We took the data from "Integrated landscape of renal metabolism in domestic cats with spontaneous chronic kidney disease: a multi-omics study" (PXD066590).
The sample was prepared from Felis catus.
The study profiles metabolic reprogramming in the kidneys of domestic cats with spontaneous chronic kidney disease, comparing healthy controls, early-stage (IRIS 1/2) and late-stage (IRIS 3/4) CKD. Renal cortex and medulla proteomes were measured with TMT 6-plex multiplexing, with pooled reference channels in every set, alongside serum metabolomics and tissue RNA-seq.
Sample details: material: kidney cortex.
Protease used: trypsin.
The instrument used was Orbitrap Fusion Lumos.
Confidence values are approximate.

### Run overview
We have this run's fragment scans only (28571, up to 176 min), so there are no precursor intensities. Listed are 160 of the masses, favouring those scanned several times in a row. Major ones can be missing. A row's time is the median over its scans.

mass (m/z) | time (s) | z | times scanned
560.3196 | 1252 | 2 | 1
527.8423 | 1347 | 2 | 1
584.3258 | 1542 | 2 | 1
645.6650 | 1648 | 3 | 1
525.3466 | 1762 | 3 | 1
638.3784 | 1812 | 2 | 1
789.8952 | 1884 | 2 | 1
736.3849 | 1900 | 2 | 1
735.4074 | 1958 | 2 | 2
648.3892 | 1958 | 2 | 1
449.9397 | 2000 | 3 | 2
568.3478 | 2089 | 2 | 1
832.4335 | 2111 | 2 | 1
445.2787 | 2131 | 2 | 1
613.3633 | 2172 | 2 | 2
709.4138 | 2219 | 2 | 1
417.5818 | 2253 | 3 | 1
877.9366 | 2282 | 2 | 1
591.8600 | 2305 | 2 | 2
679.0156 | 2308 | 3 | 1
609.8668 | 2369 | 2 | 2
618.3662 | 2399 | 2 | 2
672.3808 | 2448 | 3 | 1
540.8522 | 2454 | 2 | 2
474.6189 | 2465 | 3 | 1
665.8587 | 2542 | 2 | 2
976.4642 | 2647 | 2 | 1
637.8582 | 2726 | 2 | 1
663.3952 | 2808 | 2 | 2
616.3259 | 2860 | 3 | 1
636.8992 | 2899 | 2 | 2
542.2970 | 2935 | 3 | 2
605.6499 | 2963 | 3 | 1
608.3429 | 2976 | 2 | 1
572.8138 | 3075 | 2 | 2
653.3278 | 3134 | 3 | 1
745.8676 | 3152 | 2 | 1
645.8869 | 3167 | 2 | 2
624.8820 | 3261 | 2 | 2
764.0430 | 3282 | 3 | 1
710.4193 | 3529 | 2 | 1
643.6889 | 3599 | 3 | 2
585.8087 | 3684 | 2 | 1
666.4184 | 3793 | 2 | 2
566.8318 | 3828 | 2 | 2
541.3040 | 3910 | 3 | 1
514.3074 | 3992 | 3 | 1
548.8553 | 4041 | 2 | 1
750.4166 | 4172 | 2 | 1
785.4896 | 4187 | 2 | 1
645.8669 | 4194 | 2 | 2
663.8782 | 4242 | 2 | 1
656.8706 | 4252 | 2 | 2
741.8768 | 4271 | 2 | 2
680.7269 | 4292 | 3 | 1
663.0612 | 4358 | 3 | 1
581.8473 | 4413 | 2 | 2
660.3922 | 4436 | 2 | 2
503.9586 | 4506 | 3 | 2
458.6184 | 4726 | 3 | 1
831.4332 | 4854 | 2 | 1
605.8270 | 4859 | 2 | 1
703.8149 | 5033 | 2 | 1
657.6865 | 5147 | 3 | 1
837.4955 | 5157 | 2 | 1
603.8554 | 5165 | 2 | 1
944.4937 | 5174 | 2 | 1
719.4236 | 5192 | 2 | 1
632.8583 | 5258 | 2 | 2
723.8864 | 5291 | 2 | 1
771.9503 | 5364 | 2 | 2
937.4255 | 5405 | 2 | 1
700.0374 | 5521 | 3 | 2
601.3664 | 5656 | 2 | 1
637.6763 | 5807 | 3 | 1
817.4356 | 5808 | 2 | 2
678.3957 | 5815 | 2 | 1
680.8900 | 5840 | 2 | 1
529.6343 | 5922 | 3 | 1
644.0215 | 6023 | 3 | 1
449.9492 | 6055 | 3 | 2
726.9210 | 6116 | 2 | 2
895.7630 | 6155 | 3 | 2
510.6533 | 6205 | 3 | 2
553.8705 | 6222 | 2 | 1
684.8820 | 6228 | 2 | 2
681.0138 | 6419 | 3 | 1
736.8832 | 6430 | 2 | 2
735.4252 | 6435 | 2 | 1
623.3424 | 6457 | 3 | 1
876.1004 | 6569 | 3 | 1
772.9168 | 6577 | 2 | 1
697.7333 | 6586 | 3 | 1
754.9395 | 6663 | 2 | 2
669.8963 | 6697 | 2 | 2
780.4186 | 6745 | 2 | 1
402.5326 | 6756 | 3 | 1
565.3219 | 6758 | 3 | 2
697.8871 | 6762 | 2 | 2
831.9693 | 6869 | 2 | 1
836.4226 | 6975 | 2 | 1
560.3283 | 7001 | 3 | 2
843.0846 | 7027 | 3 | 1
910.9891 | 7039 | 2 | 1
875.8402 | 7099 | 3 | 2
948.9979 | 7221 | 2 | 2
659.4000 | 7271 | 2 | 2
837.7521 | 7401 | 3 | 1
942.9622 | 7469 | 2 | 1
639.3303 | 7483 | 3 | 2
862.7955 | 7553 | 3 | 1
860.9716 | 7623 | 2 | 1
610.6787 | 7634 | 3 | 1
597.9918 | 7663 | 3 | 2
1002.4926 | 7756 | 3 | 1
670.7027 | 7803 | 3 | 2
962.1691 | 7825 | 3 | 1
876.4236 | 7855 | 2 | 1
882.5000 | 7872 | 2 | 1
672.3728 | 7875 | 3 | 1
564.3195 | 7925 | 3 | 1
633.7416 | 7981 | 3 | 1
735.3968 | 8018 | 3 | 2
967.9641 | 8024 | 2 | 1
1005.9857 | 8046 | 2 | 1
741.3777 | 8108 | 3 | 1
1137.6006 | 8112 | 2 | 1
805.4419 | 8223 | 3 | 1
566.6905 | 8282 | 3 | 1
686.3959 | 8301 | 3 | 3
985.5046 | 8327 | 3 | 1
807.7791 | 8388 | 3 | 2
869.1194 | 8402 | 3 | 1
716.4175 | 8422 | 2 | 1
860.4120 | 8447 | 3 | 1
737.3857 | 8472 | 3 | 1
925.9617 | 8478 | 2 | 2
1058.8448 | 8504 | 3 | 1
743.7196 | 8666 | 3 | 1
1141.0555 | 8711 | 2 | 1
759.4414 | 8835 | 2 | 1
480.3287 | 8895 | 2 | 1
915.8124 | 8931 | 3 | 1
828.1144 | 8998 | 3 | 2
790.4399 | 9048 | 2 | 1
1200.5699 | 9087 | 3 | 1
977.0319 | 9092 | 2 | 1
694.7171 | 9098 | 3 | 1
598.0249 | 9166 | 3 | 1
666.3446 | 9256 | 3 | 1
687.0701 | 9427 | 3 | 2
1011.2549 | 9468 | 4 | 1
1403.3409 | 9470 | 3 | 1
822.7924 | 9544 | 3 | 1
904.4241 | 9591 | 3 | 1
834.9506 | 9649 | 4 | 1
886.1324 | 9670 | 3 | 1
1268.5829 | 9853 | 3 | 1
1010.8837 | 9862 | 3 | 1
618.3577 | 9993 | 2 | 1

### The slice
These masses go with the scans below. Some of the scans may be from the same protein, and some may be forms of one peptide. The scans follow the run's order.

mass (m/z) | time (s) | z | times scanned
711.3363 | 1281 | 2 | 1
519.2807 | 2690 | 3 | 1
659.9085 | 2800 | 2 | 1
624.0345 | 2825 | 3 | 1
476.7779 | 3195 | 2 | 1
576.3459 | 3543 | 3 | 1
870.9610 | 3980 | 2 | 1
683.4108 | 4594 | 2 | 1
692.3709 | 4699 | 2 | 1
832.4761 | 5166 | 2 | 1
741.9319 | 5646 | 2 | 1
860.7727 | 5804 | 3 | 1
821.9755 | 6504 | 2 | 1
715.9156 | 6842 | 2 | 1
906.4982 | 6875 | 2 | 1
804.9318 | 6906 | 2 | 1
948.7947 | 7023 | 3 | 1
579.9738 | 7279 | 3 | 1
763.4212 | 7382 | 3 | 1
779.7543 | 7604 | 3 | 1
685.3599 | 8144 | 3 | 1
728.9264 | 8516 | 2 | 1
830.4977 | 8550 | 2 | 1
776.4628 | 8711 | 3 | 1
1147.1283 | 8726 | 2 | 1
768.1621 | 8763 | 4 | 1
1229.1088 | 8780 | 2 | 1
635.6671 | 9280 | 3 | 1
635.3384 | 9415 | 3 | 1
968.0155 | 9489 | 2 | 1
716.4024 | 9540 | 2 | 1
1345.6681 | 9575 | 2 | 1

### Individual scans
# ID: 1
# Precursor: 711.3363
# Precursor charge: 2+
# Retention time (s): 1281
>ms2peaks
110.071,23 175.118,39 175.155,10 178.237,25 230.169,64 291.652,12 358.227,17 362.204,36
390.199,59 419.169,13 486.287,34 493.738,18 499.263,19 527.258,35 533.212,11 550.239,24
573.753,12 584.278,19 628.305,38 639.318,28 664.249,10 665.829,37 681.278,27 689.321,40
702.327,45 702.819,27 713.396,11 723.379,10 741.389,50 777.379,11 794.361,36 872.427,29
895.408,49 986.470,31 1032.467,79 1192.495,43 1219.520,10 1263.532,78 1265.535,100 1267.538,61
Hits: {"[TMT6plex]-C[Carbamidomethyl]HTIMNC[Carbamidomethyl]TR": "99%"}
Fragment ions: {"imm(H)": 110.071, "y1": 175.118, "tag ion": 230.169, "a1": 362.204, "b1": 390.199, "y3-NH3": 419.169, "b6^2+": 493.738, "a2": 499.263, "b2": 527.258, "y4-NH3": 533.212, "y4": 550.239, "b7^2+": 573.753, "b3": 628.305, "y5-NH3": 664.249, "y5": 681.278, "precursor-H2O^2+": 702.327, "precursor-NH3^2+": 702.819, "a4": 713.396, "b4-H2O": 723.379, "b4": 741.389, "y6": 794.361, "b5": 872.427, "y7": 895.408, "b6": 986.470, "y8": 1032.467}

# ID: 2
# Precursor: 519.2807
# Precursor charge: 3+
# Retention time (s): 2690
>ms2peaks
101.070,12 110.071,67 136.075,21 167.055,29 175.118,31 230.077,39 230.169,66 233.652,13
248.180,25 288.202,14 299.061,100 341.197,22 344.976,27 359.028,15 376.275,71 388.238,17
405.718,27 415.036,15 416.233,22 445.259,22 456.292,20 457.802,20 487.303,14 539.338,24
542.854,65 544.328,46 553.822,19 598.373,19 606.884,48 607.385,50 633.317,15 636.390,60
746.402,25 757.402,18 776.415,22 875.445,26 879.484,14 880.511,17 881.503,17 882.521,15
Hits: {"[TMT6plex]-GSAVHELSEELR": "99%"}
Fragment ions: {"imm(H)": 110.071, "y1": 175.118, "tag ion": 230.169, "y2": 288.202, "b5^2+": 341.197, "b6^2+": 405.718, "b3": 445.259, "b4": 544.328, "y5": 633.317, "y6": 746.402, "y7": 875.445}

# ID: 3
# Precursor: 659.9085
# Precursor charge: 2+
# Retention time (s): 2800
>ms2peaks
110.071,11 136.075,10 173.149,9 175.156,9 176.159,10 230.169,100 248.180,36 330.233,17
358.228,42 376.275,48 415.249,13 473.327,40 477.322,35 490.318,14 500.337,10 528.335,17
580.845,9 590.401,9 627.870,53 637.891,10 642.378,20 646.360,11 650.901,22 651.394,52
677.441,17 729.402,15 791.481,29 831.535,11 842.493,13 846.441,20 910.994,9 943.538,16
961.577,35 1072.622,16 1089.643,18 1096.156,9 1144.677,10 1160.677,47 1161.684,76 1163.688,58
Hits: {"[TMT6plex]-QGLNSLTK[TMT6plex]": "99%"}
Fragment ions: {"tag ion": 230.169, "a1": 330.233, "b1": 358.228, "y1": 376.275, "b2": 415.249, "y2": 477.322, "a3": 500.337, "b3": 528.335, "y3": 590.401, "b4": 642.378, "precursor-H2O^2+": 650.901, "precursor-NH3^2+": 651.394, "y4": 677.441, "b5": 729.402, "y5": 791.481, "b6": 842.493, "b7": 943.538, "y7": 961.577}

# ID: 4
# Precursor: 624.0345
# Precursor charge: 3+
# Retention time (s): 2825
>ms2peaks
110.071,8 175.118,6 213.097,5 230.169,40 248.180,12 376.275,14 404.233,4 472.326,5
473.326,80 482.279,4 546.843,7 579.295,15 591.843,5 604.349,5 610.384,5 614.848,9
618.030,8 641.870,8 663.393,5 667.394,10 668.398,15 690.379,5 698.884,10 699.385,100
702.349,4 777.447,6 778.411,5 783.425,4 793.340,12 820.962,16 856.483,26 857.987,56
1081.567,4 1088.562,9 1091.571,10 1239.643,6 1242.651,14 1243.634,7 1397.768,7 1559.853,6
Hits: {"[TMT6plex]-SSSISSFK[TMT6plex]DPK[TMT6plex]": "99%"}
Fragment ions: {"tag ion": 230.169, "y1": 376.275, "b2": 404.233, "y2": 473.326, "y5^2+": 546.843, "b4": 604.349, "precursor-H2O^3+": 618.030, "b8^2+": 641.870, "b9-H2O^2+": 690.379, "b9^2+": 699.385, "y10^2+": 777.447, "b6": 778.411, "b9": 1397.768}

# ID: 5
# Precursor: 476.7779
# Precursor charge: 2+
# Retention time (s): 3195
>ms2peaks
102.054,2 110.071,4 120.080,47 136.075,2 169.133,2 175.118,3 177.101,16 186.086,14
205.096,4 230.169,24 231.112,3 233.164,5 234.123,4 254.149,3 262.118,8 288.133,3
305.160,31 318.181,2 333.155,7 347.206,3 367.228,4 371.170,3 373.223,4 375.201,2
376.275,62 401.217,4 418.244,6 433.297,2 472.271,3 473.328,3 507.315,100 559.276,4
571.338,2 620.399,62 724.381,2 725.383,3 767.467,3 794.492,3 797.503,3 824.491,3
Hits: {"AGGFLMK[TMT6plex]": "98%"}
Fragment ions: {"imm(F)": 120.080, "internal-GF-CO": 177.101, "b3": 186.086, "internal-GF": 205.096, "tag ion": 230.169, "internal-GGF": 262.118, "a4": 305.160, "internal-GFL": 318.181, "b4": 333.155, "internal-GGFL": 375.201, "y1": 376.275, "y2": 507.315, "y3": 620.399, "y4": 767.467, "y5": 824.491}

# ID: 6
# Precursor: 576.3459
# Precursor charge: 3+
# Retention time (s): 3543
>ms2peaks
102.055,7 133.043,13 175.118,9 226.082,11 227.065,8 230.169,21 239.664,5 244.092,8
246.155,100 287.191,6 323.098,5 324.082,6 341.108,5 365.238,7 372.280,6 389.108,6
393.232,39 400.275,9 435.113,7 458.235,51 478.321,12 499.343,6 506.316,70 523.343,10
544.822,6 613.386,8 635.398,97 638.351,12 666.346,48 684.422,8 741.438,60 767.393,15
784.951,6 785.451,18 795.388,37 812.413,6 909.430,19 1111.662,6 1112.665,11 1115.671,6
Hits: {"[TMT6plex]-GIVNAIK[TMT6plex]DPDAR": "99%"}
Fragment ions: {"y1": 175.118, "tag ion": 230.169, "y2": 246.155, "b1": 287.191, "a2": 372.280, "b2": 400.275, "y4": 458.235, "b3": 499.343, "b4": 613.386, "b8^2+": 635.398, "b5": 684.422, "b10^2+": 741.438}

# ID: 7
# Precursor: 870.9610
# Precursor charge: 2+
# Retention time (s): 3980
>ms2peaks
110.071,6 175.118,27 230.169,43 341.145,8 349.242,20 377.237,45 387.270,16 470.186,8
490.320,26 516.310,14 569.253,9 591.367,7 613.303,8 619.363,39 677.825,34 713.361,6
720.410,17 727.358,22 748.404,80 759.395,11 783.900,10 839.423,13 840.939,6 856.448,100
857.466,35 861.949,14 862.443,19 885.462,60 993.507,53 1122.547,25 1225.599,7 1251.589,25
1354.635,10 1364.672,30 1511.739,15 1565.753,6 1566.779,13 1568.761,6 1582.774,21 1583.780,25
Hits: {"[TMT6plex]-FLEEHPGGEEVLR": "99%"}
Fragment ions: {"imm(H)": 110.071, "y1": 175.118, "tag ion": 230.169, "internal-PGGE": 341.145, "a1": 349.242, "b1": 377.237, "y3": 387.270, "internal-PGGEE": 470.186, "b2": 490.320, "y4": 516.310, "internal-PGGEEV": 569.253, "a3": 591.367, "b9^2+": 613.303, "b3": 619.363, "b10^2+": 677.825, "a4": 720.410, "b11^2+": 727.358, "b4": 748.404, "y7": 759.395, "b12^2+": 783.900, "y8-NH3": 839.423, "y8": 856.448, "a5": 857.466, "precursor-H2O^2+": 861.949, "precursor-NH3^2+": 862.443, "b5": 885.462, "y9": 993.507, "y10": 1122.547, "b9": 1225.599, "y11": 1251.589, "b10": 1354.635, "y12": 1364.672, "b12": 1566.779}

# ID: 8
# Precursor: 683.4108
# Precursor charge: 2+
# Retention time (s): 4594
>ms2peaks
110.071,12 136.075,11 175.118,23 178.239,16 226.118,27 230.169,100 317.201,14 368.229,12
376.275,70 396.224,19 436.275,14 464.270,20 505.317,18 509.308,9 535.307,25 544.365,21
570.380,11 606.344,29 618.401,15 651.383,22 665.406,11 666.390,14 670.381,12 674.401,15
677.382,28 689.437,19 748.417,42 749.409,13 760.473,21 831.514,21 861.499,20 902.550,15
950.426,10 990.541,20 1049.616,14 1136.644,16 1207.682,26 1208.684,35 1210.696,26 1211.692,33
Hits: {"[TMT6plex]-SFAAAAIEK[TMT6plex]": "99%"}
Fragment ions: {"tag ion": 230.169, "b1": 317.201, "y1": 376.275, "a2": 436.275, "b2": 464.270, "y2": 505.317, "b3": 535.307, "b4": 606.344, "y3": 618.401, "precursor-H2O^2+": 674.401, "b5": 677.382, "y4": 689.437, "b6": 748.417, "y5": 760.473, "y6": 831.514, "b7": 861.499, "y7": 902.550, "b8": 990.541, "y8": 1049.616}

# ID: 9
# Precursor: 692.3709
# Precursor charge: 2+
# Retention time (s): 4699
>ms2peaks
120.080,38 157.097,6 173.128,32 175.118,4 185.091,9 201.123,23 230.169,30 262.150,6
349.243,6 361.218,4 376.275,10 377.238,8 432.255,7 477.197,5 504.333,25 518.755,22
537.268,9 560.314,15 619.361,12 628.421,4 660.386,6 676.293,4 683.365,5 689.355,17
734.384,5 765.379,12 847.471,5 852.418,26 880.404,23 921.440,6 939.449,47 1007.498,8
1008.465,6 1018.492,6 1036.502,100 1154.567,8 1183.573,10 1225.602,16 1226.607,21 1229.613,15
Hits: {"[TMT6plex]-FC[Carbamidomethyl]LDN[Deamidated]GAK[TMT6plex]": "99%"}
Fragment ions: {"imm(F)": 120.080, "tag ion": 230.169, "a1": 349.243, "y1": 376.275, "b1": 377.238, "y3": 504.333, "b2": 537.268, "y4": 619.361, "precursor-H2O^2+": 683.365, "y5": 734.384, "b4": 765.379, "y6": 847.471, "b5": 880.404, "y7": 1007.498, "b7": 1008.465}

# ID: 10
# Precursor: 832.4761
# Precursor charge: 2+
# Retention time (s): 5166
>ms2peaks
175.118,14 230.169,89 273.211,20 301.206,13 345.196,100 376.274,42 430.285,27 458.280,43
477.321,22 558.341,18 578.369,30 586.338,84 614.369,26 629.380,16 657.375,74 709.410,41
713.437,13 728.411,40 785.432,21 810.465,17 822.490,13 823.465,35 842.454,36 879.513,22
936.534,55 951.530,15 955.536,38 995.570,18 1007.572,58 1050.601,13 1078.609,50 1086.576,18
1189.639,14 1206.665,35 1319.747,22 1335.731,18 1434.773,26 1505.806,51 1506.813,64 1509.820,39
Hits: {"[TMT6plex]-DIQAAGGIMTTK[TMT6plex]": "99%"}
Fragment ions: {"tag ion": 230.169, "b1": 345.196, "y1": 376.274, "a2": 430.285, "b2": 458.280, "y2": 477.321, "a3": 558.341, "y3": 578.369, "b3": 586.338, "a4": 629.380, "b4": 657.375, "y4": 709.410, "b5": 728.411, "b6": 785.432, "y5": 822.490, "precursor-H2O^2+": 823.465, "b7": 842.454, "y6": 879.513, "y7": 936.534, "b8": 955.536, "y8": 1007.572, "y9": 1078.609, "b9": 1086.576, "y10-NH3": 1189.639, "y10": 1206.665, "y11": 1319.747}

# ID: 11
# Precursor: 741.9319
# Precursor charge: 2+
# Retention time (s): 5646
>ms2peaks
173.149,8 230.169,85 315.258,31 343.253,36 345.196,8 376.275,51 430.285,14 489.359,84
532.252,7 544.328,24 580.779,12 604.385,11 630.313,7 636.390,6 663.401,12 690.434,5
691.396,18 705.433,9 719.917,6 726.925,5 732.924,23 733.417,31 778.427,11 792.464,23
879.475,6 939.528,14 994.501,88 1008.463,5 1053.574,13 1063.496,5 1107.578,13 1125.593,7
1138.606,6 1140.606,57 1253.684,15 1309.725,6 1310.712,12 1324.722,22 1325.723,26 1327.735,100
Hits: {"[TMT6plex]-ISNFSTDIK[TMT6plex]": "99%"}
Fragment ions: {"tag ion": 230.169, "a1": 315.258, "b1": 343.253, "y1": 376.275, "b2": 430.285, "y2": 489.359, "b3": 544.328, "y3": 604.385, "a4": 663.401, "b4": 691.396, "y4": 705.433, "precursor-H2O^2+": 732.924, "precursor-NH3^2+": 733.417, "b5": 778.427, "y5": 792.464, "b6": 879.475, "y6": 939.528, "b7": 994.501, "y7": 1053.574, "b8": 1107.578, "y8": 1140.606}

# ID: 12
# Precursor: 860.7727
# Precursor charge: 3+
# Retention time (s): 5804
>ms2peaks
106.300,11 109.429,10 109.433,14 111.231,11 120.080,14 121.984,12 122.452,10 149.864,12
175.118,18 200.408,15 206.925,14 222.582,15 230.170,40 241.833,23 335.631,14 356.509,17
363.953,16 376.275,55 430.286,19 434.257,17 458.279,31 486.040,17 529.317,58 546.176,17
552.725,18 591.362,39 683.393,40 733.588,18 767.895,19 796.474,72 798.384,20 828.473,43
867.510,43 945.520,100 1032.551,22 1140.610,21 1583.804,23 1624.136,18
Hits: {"[TMT6plex]-EVAPGLASEGM[Oxidation]FNSPEQSQK[TMT6plex]": "99%"}
Fragment ions: {"imm(F)": 120.080, "tag ion": 230.170, "y1": 376.275, "a2": 430.286, "b2": 458.279, "b3": 529.317, "y3": 591.362, "b5": 683.393, "b6": 796.474, "b7": 867.510, "y6": 945.520, "y7": 1032.551, "b10": 1140.610}

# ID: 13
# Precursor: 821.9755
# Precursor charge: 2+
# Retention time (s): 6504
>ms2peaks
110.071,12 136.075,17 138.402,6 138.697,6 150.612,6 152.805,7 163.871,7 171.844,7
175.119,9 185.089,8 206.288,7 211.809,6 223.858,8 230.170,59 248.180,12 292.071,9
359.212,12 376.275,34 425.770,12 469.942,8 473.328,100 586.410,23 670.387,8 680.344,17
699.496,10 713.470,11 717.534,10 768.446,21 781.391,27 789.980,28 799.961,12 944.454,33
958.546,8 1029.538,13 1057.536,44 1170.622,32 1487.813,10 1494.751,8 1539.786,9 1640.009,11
Hits: {"[TMT6plex]-ETGYTYILPK[TMT6plex]": "99%"}
Fragment ions: {"imm(Y)": 136.075, "tag ion": 230.170, "b1": 359.212, "y1": 376.275, "y2": 473.328, "y3": 586.410, "b4": 680.344, "y4": 699.496, "b5": 781.391, "b6": 944.454, "a7": 1029.538, "b7": 1057.536, "b8": 1170.622}

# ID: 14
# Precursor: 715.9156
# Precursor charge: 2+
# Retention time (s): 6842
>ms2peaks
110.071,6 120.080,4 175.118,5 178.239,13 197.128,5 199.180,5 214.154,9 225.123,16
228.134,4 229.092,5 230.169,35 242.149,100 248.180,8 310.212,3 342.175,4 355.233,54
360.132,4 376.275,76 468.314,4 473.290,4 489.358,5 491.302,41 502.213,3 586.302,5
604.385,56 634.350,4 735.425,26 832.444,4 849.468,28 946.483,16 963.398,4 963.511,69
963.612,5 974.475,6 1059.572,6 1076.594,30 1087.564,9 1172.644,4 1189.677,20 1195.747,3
Hits: {"IQLINNMLDK[TMT6plex]": "99%"}
Fragment ions: {"a2": 214.154, "b2-NH3": 225.123, "internal-IN": 228.134, "internal-NN": 229.092, "tag ion": 230.169, "b2": 242.149, "internal-INN": 342.175, "b3": 355.233, "internal-NNM": 360.132, "y1": 376.275, "b4": 468.314, "y2-H2O": 473.290, "y2": 491.302, "y3": 604.385, "y4": 735.425, "y5-NH3": 832.444, "y5": 849.468, "y6-NH3": 946.483, "y6": 963.511, "y7-NH3": 1059.572, "y7": 1076.594, "y8-NH3": 1172.644, "y8": 1189.677}

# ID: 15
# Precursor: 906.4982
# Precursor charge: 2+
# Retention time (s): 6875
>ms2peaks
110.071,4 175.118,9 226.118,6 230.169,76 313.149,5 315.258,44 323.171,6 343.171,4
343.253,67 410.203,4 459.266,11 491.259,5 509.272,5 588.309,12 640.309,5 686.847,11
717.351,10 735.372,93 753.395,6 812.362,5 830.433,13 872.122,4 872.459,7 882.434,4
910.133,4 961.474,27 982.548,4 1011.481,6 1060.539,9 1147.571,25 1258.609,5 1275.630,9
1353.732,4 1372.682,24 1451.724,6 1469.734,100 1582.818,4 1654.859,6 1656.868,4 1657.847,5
Hits: {"[TMT6plex]-LPPQSVMIEEVNAR": "99%"}
Fragment ions: {"y1": 175.118, "internal-PQ": 226.118, "tag ion": 230.169, "internal-PQS": 313.149, "a1": 315.258, "internal-PPQ": 323.171, "y3-NH3": 343.171, "b1": 343.253, "internal-PPQS": 410.203, "y4": 459.266, "internal-PPQSV": 509.272, "y5": 588.309, "internal-PPQSVM": 640.309, "y12^2+": 686.847, "y6": 717.351, "y13^2+": 735.372, "y7": 830.433, "y8": 961.474, "b7": 982.548, "y9": 1060.539, "y10": 1147.571, "y11-NH3": 1258.609, "y11": 1275.630, "b10": 1353.732, "y12": 1372.682, "y13-H2O": 1451.724, "y13": 1469.734}

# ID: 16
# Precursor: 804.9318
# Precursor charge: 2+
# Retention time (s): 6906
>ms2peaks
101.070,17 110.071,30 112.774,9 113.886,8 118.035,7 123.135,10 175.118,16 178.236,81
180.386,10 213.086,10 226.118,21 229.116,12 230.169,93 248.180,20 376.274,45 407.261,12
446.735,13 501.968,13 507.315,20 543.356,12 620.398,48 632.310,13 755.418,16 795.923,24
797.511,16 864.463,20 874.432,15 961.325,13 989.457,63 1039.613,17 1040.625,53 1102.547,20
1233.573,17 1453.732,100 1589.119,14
Hits: {"[TMT6plex]-EGESLEDLMK[TMT6plex]": "99%"}
Fragment ions: {"tag ion": 230.169, "y1": 376.274, "y2": 507.315, "y3": 620.398, "b4": 632.310, "precursor-H2O^2+": 795.923, "y5": 864.463, "b6": 874.432, "b7": 989.457, "b8": 1102.547, "b9": 1233.573}

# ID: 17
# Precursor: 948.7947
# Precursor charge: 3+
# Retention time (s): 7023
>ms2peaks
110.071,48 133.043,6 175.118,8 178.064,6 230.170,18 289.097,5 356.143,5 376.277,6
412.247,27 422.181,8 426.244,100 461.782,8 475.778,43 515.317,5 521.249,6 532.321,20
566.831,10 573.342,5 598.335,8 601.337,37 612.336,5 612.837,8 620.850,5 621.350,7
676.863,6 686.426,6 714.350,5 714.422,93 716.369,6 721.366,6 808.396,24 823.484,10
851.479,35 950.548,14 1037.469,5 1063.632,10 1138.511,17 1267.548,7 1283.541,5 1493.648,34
Hits: {"[TMT6plex]-LEELHVLC[Carbamidomethyl]QPEETNDSSLVC[Carbamidomethyl]SR": "99%"}
Fragment ions: {"imm(H)": 110.071, "imm(C(cam))": 133.043, "y1": 175.118, "tag ion": 230.170, "internal-C[Carbamidomethyl]Q": 289.097, "internal-PEE": 356.143, "y3": 422.181, "b5^2+": 426.244, "b6^2+": 475.778, "y4": 521.249, "b7^2+": 532.321, "a3": 573.342, "b3": 601.337, "b8^2+": 612.336, "a4": 686.426, "b4": 714.422, "y6": 721.366, "y7": 808.396, "a5": 823.484, "b5": 851.479, "b6": 950.548, "y9": 1037.469, "b7": 1063.632, "y10": 1138.511, "y11": 1267.548, "y13": 1493.648}

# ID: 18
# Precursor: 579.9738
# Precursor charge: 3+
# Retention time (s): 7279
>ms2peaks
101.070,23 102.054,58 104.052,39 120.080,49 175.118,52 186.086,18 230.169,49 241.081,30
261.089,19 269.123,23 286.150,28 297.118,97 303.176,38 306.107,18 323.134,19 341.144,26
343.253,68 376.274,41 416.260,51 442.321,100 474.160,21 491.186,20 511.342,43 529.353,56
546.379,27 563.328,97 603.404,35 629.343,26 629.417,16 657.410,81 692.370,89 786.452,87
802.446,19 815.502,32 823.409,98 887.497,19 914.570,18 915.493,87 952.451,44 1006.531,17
Hits: {"[TMT6plex]-LVSQEEMEFIQR": "99%"}
Fragment ions: {"imm(Q)": 101.070, "imm(E)": 102.054, "imm(M)": 104.052, "imm(F)": 120.080, "y1": 175.118, "tag ion": 230.169, "internal-EM": 261.089, "y2-NH3": 286.150, "y2": 303.176, "b1": 343.253, "y3": 416.260, "b2": 442.321, "b3-H2O": 511.342, "b3": 529.353, "y4": 563.328, "a4": 629.417, "b4": 657.410, "y5": 692.370, "b5": 786.452, "y6": 823.409, "a6": 887.497, "b6": 915.493, "y7": 952.451}

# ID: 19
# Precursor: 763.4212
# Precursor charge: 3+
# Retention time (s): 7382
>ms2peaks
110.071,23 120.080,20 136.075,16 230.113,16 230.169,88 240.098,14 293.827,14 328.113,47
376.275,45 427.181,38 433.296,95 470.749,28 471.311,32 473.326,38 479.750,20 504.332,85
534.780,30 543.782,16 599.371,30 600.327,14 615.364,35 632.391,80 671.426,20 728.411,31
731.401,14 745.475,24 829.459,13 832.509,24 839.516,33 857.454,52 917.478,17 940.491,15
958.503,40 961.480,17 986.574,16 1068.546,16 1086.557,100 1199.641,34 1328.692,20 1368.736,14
Hits: {"[TMT6plex]-LQQEETQLEQSIQAGK[TMT6plex]": "99%"}
Fragment ions: {"internal-TQ": 230.113, "tag ion": 230.169, "y1": 376.275, "y2": 433.296, "b2": 471.311, "y3": 504.332, "b3": 599.371, "y4-NH3": 615.364, "y4": 632.391, "b4": 728.411, "y5": 745.475, "a5": 829.459, "y6": 832.509, "b5": 857.454, "b6-H2O": 940.491, "b6": 958.503, "b7-H2O": 1068.546, "b7": 1086.557, "b8": 1199.641, "b9": 1328.692}

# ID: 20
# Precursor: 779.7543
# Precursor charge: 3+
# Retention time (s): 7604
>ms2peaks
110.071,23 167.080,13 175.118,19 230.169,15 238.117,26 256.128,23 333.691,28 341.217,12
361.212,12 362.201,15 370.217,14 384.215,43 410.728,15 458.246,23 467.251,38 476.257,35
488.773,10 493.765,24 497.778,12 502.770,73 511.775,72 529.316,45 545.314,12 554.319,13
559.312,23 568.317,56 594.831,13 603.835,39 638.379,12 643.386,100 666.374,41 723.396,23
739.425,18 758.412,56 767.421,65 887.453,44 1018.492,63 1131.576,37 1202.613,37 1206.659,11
Hits: none found

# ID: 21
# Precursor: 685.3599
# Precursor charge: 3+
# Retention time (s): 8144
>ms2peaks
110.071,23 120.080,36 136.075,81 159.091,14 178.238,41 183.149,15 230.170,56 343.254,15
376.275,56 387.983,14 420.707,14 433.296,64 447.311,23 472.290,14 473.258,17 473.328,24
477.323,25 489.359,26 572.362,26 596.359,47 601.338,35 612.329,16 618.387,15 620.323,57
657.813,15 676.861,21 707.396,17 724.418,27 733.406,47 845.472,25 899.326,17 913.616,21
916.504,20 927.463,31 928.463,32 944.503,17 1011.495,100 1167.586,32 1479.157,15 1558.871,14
Hits: {"[TMT6plex]-FDQIYDVGYQYGK[TMT6plex]": "99%"}
Fragment ions: {"imm(F)": 120.080, "imm(Y)": 136.075, "tag ion": 230.170, "y1": 376.275, "y2": 433.296, "y3": 596.359, "b3": 620.323, "y4-NH3": 707.396, "y4": 724.418, "b4": 733.406, "y6": 944.503, "b6": 1011.495, "b8": 1167.586}

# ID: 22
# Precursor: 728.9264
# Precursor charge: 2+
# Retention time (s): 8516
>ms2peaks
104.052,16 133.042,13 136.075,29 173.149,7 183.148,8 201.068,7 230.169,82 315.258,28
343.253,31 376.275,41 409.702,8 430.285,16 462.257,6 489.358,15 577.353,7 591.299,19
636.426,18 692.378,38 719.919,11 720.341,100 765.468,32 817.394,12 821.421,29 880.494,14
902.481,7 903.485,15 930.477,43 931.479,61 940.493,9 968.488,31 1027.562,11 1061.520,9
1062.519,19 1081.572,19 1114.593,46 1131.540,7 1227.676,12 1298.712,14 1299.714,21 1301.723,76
Hits: {"[TMT6plex]-ISFDEFIK[TMT6plex]": "99%"}
Fragment ions: {"tag ion": 230.169, "a1": 315.258, "b1": 343.253, "y1": 376.275, "b2": 430.285, "y2": 489.358, "b3": 577.353, "y3": 636.426, "b4": 692.378, "precursor-H2O^2+": 719.919, "y4": 765.468, "b5": 821.421, "y5": 880.494, "a6": 940.493, "b6": 968.488, "y6": 1027.562, "b7": 1081.572, "y7": 1114.593}

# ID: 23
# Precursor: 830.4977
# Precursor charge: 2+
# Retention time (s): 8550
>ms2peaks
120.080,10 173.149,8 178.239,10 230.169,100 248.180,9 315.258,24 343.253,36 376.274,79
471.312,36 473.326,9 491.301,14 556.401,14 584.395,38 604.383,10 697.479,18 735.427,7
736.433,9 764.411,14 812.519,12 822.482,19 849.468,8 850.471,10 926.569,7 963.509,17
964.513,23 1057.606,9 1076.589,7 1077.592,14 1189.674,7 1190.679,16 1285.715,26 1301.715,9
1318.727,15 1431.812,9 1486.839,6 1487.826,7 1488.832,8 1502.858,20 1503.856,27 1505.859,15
Relative to scan 14, this peptide measures about 229.16 Da heavier. Shared peaks include that scan's y1, y2, y3, y4, y5, y6, y7 and y8. Moved by the same mass: scan 14's b2 to 471.312, b3 to 584.395, b4 to 697.479.
Hits: {"[TMT6plex]-IQLINNMLDK[TMT6plex]": "99%"}
Fragment ions: {"tag ion": 230.169, "a1": 315.258, "b1": 343.253, "y1": 376.274, "b2": 471.312, "y2": 491.301, "a3": 556.401, "b3": 584.395, "y3": 604.383, "b4": 697.479, "y4": 735.427, "y5": 849.468, "y6": 963.509, "y7": 1076.589, "y8": 1189.674}

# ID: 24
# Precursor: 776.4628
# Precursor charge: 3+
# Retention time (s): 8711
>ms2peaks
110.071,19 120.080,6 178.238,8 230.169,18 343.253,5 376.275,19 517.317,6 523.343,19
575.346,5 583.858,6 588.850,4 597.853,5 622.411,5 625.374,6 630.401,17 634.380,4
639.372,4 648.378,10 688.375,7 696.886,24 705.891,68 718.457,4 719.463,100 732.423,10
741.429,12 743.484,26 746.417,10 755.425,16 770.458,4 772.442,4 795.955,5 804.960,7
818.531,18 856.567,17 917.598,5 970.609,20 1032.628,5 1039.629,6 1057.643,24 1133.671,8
Hits: {"[TMT6plex]-LSSLLLNSHTDVVPVFK[TMT6plex]": "99%"}
Fragment ions: {"imm(H)": 110.071, "imm(F)": 120.080, "tag ion": 230.169, "b1": 343.253, "y1": 376.275, "b3": 517.317, "y2": 523.343, "b9-H2O^2+": 588.850, "b9^2+": 597.853, "y3": 622.411, "b4": 630.401, "b10-H2O^2+": 639.372, "b10^2+": 648.378, "b11-H2O^2+": 696.886, "b11^2+": 705.891, "y4": 719.463, "b5": 743.484, "b12-H2O^2+": 746.417, "b12^2+": 755.425, "precursor-H2O^3+": 770.458, "b13-H2O^2+": 795.955, "b13^2+": 804.960, "y5": 818.531, "b6": 856.567, "y6": 917.598, "b7": 970.609, "y7": 1032.628, "b8-H2O": 1039.629, "b8": 1057.643, "y8": 1133.671}

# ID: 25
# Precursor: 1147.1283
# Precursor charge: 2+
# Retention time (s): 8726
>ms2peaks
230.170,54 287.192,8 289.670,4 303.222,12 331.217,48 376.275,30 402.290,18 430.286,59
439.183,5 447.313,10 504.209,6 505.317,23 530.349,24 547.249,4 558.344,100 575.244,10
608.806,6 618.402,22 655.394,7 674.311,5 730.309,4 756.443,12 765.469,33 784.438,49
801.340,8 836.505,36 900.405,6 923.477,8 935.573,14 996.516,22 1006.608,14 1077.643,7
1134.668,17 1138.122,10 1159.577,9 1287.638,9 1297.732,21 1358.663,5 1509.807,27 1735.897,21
Hits: {"[TMT6plex]-TVQPEPDYGAAVAFLEK[TMT6plex]": "99%"}
Fragment ions: {"tag ion": 230.170, "a1": 303.222, "b1": 331.217, "y1": 376.275, "a2": 402.290, "b2": 430.286, "internal-PEPD": 439.183, "internal-PDYGA": 504.209, "y2": 505.317, "a3": 530.349, "b3": 558.344, "internal-PDYGAA": 575.244, "y3": 618.402, "b4": 655.394, "a5": 756.443, "y4": 765.469, "b5": 784.438, "y5": 836.505, "y15-H2O^2+": 923.477, "y6": 935.573, "b7": 996.516, "y7": 1006.608, "y8": 1077.643, "y9": 1134.668, "precursor-H2O^2+": 1138.122, "b8": 1159.577, "b10": 1287.638, "y10": 1297.732, "b11": 1358.663, "y12": 1509.807, "y14": 1735.897}

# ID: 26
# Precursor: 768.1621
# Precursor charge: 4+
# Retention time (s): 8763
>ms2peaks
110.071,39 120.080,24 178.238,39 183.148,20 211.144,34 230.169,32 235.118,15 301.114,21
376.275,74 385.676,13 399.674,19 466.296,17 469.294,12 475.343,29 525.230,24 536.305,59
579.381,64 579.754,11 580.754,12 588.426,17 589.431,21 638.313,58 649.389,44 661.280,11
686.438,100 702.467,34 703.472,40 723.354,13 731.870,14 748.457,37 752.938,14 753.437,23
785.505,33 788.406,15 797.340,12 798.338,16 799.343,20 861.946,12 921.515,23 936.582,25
Hits: {"[TMT6plex]-HVIPMNPNTNDLFSAVGDGIVLC[Carbamidomethyl]K[TMT6plex]": "90%"}
Fragment ions: {"imm(H)": 110.071, "imm(F)": 120.080, "tag ion": 230.169, "y1": 376.275, "b2": 466.296, "y2": 536.305, "b3": 579.381, "y3": 649.389, "b11-NH3^2+": 723.354, "b11^2+": 731.870, "y4": 748.457, "b12^2+": 788.406, "b13^2+": 861.946, "b6": 921.515}

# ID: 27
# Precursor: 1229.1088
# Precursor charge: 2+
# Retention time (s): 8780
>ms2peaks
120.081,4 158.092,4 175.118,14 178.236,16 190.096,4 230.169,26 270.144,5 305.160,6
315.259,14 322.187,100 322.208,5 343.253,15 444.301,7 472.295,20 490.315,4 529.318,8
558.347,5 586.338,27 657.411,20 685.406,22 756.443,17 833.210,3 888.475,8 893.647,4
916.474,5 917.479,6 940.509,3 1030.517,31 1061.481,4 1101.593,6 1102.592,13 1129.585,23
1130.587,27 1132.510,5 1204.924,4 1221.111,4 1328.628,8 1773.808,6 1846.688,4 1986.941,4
Hits: {"[TMT6plex]-LEGGVAC[Carbamidomethyl]NVVPATMSASFDFR": "99%"}
Fragment ions: {"imm(F)": 120.081, "y1-NH3": 158.092, "y1": 175.118, "tag ion": 230.169, "internal-PAT": 270.144, "y2-NH3": 305.160, "a1": 315.259, "y2": 322.187, "b1": 343.253, "a2": 444.301, "b2": 472.295, "b3": 529.318, "a4": 558.347, "b4": 586.338, "a5": 657.411, "b5": 685.406, "b6": 756.443, "a7": 888.475, "b7": 916.474, "b7 isotope": 917.479, "b8": 1030.517, "a9": 1101.593, "b9": 1129.585, "b9 isotope": 1130.587, "y10": 1132.510, "y12": 1328.628}

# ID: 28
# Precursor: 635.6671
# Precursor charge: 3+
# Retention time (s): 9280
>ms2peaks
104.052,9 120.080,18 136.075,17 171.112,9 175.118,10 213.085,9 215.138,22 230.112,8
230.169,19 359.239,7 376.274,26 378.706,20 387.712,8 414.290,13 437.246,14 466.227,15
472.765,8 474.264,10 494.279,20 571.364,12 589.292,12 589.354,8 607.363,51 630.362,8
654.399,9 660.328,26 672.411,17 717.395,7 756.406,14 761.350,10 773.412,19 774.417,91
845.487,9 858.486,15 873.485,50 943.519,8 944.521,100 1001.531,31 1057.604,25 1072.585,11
Hits: {"[TMT6plex]-LLDTVDDMLAN[Deamidated]DIAR": "99%"}
Fragment ions: {"imm(M)": 104.052, "y1": 175.118, "tag ion": 230.169, "y3": 359.239, "y4": 474.264, "b3": 571.364, "y5": 589.292, "b4-H2O": 654.399, "y6": 660.328, "b4": 672.411, "y7": 773.412, "b7": 1001.531}

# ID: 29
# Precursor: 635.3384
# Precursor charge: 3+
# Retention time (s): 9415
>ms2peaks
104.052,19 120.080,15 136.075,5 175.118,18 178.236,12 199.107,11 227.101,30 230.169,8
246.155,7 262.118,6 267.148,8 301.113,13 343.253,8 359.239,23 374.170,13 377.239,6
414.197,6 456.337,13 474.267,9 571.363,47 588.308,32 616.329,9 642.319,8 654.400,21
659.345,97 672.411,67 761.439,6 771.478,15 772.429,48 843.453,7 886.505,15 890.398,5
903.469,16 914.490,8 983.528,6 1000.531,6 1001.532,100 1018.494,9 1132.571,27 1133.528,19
Against scan 28, this peptide measures about 0.99 Da lighter. Shared peaks include that scan's b3, b4, b7, y1, y3 and y4. Moved by the same mass: scan 28's y5 to 588.308, y6 to 659.345, y7 to 772.429.
Hits: {"[TMT6plex]-LLDTVDDMLANDIAR": "99%"}
Fragment ions: {"imm(M)": 104.052, "y1": 175.118, "tag ion": 230.169, "y2": 246.155, "internal-AND": 301.113, "b1": 343.253, "y3": 359.239, "internal-LAND": 414.197, "b2": 456.337, "y4": 474.267, "b3": 571.363, "y5": 588.308, "y6-NH3": 642.319, "b4-H2O": 654.400, "y6": 659.345, "b4": 672.411, "b5": 771.478, "y7": 772.429, "b6": 886.505, "y8": 903.469, "b7-H2O": 983.528, "b7": 1001.532, "y9": 1018.494, "b8": 1132.571, "y10": 1133.528}

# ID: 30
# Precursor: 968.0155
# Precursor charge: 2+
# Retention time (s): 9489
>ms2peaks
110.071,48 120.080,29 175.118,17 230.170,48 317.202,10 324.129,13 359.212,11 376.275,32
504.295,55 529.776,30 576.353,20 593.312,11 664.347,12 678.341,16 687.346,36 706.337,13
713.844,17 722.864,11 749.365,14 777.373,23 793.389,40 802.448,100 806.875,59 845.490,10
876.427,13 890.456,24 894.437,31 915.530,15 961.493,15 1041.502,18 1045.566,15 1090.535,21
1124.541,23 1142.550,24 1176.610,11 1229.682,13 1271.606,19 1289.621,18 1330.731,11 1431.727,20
Hits: {"[TMT6plex]-SC[Carbamidomethyl]QTALAEILDVMVR": "99%"}
Fragment ions: {"y1": 175.118, "tag ion": 230.170, "b1": 317.202, "y4": 504.295, "a4": 678.341, "b4": 706.337, "b5": 777.373, "y7": 845.490, "b6": 890.456, "b7": 961.493, "y9": 1045.566, "b8": 1090.535, "y11": 1229.682, "y12": 1330.731, "b11": 1431.727}

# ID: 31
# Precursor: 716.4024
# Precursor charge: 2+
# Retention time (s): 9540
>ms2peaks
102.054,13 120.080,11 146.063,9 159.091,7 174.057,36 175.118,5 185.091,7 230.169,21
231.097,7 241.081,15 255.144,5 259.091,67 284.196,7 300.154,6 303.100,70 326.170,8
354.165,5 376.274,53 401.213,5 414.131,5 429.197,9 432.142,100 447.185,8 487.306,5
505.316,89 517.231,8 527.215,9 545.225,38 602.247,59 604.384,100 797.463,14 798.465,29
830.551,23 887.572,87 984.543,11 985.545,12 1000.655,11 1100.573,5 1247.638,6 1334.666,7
Hits: {"[Acetyl]-MEEIGILVEK[TMT6plex]": "99%"}
Fragment ions: {"imm(E)": 102.054, "a1": 146.063, "b1": 174.057, "tag ion": 230.169, "internal-EE-CO": 231.097, "internal-EE-H2O": 241.081, "internal-EE": 259.091, "internal-IGI": 284.196, "internal-EIG": 300.154, "b2": 303.100, "y1": 376.274, "b3-H2O": 414.131, "internal-EEIG": 429.197, "b3": 432.142, "y2-H2O": 487.306, "y2": 505.316, "a4": 517.231, "b4-H2O": 527.215, "b4": 545.225, "b5": 602.247, "y3": 604.384, "y5": 830.551, "y6": 887.572, "y7": 1000.655}

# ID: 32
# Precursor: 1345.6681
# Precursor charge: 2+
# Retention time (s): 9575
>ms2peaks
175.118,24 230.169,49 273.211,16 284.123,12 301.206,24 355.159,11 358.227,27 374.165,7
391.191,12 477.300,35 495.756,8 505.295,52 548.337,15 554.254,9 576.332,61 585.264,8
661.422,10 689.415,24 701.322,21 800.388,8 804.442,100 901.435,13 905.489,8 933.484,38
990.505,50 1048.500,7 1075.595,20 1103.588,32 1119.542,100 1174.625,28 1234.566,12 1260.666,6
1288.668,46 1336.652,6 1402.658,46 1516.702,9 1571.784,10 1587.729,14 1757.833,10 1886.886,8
Hits: {"[TMT6plex]-AGFALDEGLANPADAFTVFYSER": "99%"}
Fragment ions: {"y1": 175.118, "tag ion": 230.169, "a1": 273.211, "internal-PAD": 284.123, "b1": 301.206, "internal-PADA": 355.159, "b2": 358.227, "y3-NH3": 374.165, "y3": 391.191, "a3": 477.300, "b3": 505.295, "a4": 548.337, "y4": 554.254, "b4": 576.332, "a5": 661.422, "b5": 689.415, "y5": 701.322, "y6": 800.388, "b6": 804.442, "y7": 901.435, "a7": 905.489, "b7": 933.484, "b8": 990.505, "y8": 1048.500, "a9": 1075.595, "b9": 1103.588, "y9": 1119.542, "b10": 1174.625, "y10": 1234.566, "a11": 1260.666, "b11": 1288.668, "precursor-H2O^2+": 1336.652, "y12": 1402.658, "y13": 1516.702, "b14": 1571.784, "y14": 1587.729, "y16": 1757.833, "y17": 1886.886}

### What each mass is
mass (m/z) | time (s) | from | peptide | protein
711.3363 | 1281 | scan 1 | [TMT6plex]-C[Carbamidomethyl]HTIMNC[Carbamidomethyl]TR | SDHB
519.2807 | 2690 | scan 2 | [TMT6plex]-GSAVHELSEELR | EPPK1
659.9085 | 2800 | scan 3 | [TMT6plex]-QGLNSLTK[TMT6plex] | LANCL1
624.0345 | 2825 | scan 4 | [TMT6plex]-SSSISSFK[TMT6plex]DPK[TMT6plex] | LCP1
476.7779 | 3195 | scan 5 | AGGFLMK[TMT6plex] | PGK1
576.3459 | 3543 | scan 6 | [TMT6plex]-GIVNAIK[TMT6plex]DPDAR | NDUFA9
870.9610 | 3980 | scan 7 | [TMT6plex]-FLEEHPGGEEVLR | CYB5A
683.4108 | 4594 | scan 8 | [TMT6plex]-SFAAAAIEK[TMT6plex] | IARS2
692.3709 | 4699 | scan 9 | [TMT6plex]-FC[Carbamidomethyl]LDN[Deamidated]GAK[TMT6plex] | PGK1
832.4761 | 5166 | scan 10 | [TMT6plex]-DIQAAGGIMTTK[TMT6plex] | GGT1
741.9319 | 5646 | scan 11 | [TMT6plex]-ISNFSTDIK[TMT6plex] | LCP1
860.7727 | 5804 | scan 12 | [TMT6plex]-EVAPGLASEGM[Oxidation]FNSPEQSQK[TMT6plex] | GGT1
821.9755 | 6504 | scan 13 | [TMT6plex]-ETGYTYILPK[TMT6plex] | PRPF8
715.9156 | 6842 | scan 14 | IQLINNMLDK[TMT6plex] | PGK1
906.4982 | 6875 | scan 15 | [TMT6plex]-LPPQSVMIEEVNAR | FMO1
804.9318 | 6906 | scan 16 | [TMT6plex]-EGESLEDLMK[TMT6plex] | LCP1
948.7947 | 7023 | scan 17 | [TMT6plex]-LEELHVLC[Carbamidomethyl]QPEETNDSSLVC[Carbamidomethyl]SR | EOGT
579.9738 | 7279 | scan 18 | [TMT6plex]-LVSQEEMEFIQR | KGD4
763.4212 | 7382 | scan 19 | [TMT6plex]-LQQEETQLEQSIQAGK[TMT6plex] | EPS15L1
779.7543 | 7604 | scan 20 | unlabelled | -
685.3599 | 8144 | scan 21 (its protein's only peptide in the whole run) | [TMT6plex]-FDQIYDVGYQYGK[TMT6plex] | PNPLA6 (rests on one peptide)
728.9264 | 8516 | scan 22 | [TMT6plex]-ISFDEFIK[TMT6plex] | LCP1
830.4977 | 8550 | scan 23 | [TMT6plex]-IQLINNMLDK[TMT6plex] | PGK1
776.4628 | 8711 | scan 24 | [TMT6plex]-LSSLLLNSHTDVVPVFK[TMT6plex] | GFUS
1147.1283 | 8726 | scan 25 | [TMT6plex]-TVQPEPDYGAAVAFLEK[TMT6plex] | GFUS
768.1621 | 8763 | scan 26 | [TMT6plex]-HVIPMNPNTNDLFSAVGDGIVLC[Carbamidomethyl]K[TMT6plex] | LCP1
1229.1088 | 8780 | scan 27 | [TMT6plex]-LEGGVAC[Carbamidomethyl]NVVPATMSASFDFR | GFUS
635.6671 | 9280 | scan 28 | [TMT6plex]-LLDTVDDMLAN[Deamidated]DIAR | MAP4K2
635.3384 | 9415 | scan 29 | [TMT6plex]-LLDTVDDMLANDIAR | MAP4K2
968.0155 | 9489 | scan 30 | [TMT6plex]-SC[Carbamidomethyl]QTALAEILDVMVR | IARS2
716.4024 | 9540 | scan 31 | [Acetyl]-MEEIGILVEK[TMT6plex] | PSMC4
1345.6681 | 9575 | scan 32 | [TMT6plex]-AGFALDEGLANPADAFTVFYSER | GFUS

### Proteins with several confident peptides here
- Scans 4, 11, 16, 22 and 26: 5 peptides of Lymphocyte cytosolic protein 1 (LCP1, A0ABI7ZKA3). These scans cover residues 193-200, 266-289, 378-387, 410-418 and 659-669 of its 751 residues.
- Scans 5, 9, 14 and 23: 3 peptides of Phosphoglycerate kinase (PGK1, A0ABI7VS79). These scans cover residues 49-56, 185-191 and 221-230 of its 417 residues.
- Scans 8 and 30: 2 peptides of isoleucine--tRNA ligase (IARS2, A0ABI7W322). These scans cover residues 186-194 and 845-859 of its 1040 residues.
- Scans 10 and 12: 2 peptides of Glutathione hydrolase (GGT1, A0ABI7Z0N0). These scans cover residues 107-126 and 239-250 of its 568 residues.
- Scans 24, 25, 27 and 32: 4 peptides of N-acyl-aliphatic-L-amino acid amidohydrolase (GFUS, A0ABI8A0W7). These scans cover residues 74-90, 122-138, 219-241 and 306-326 of its 458 residues.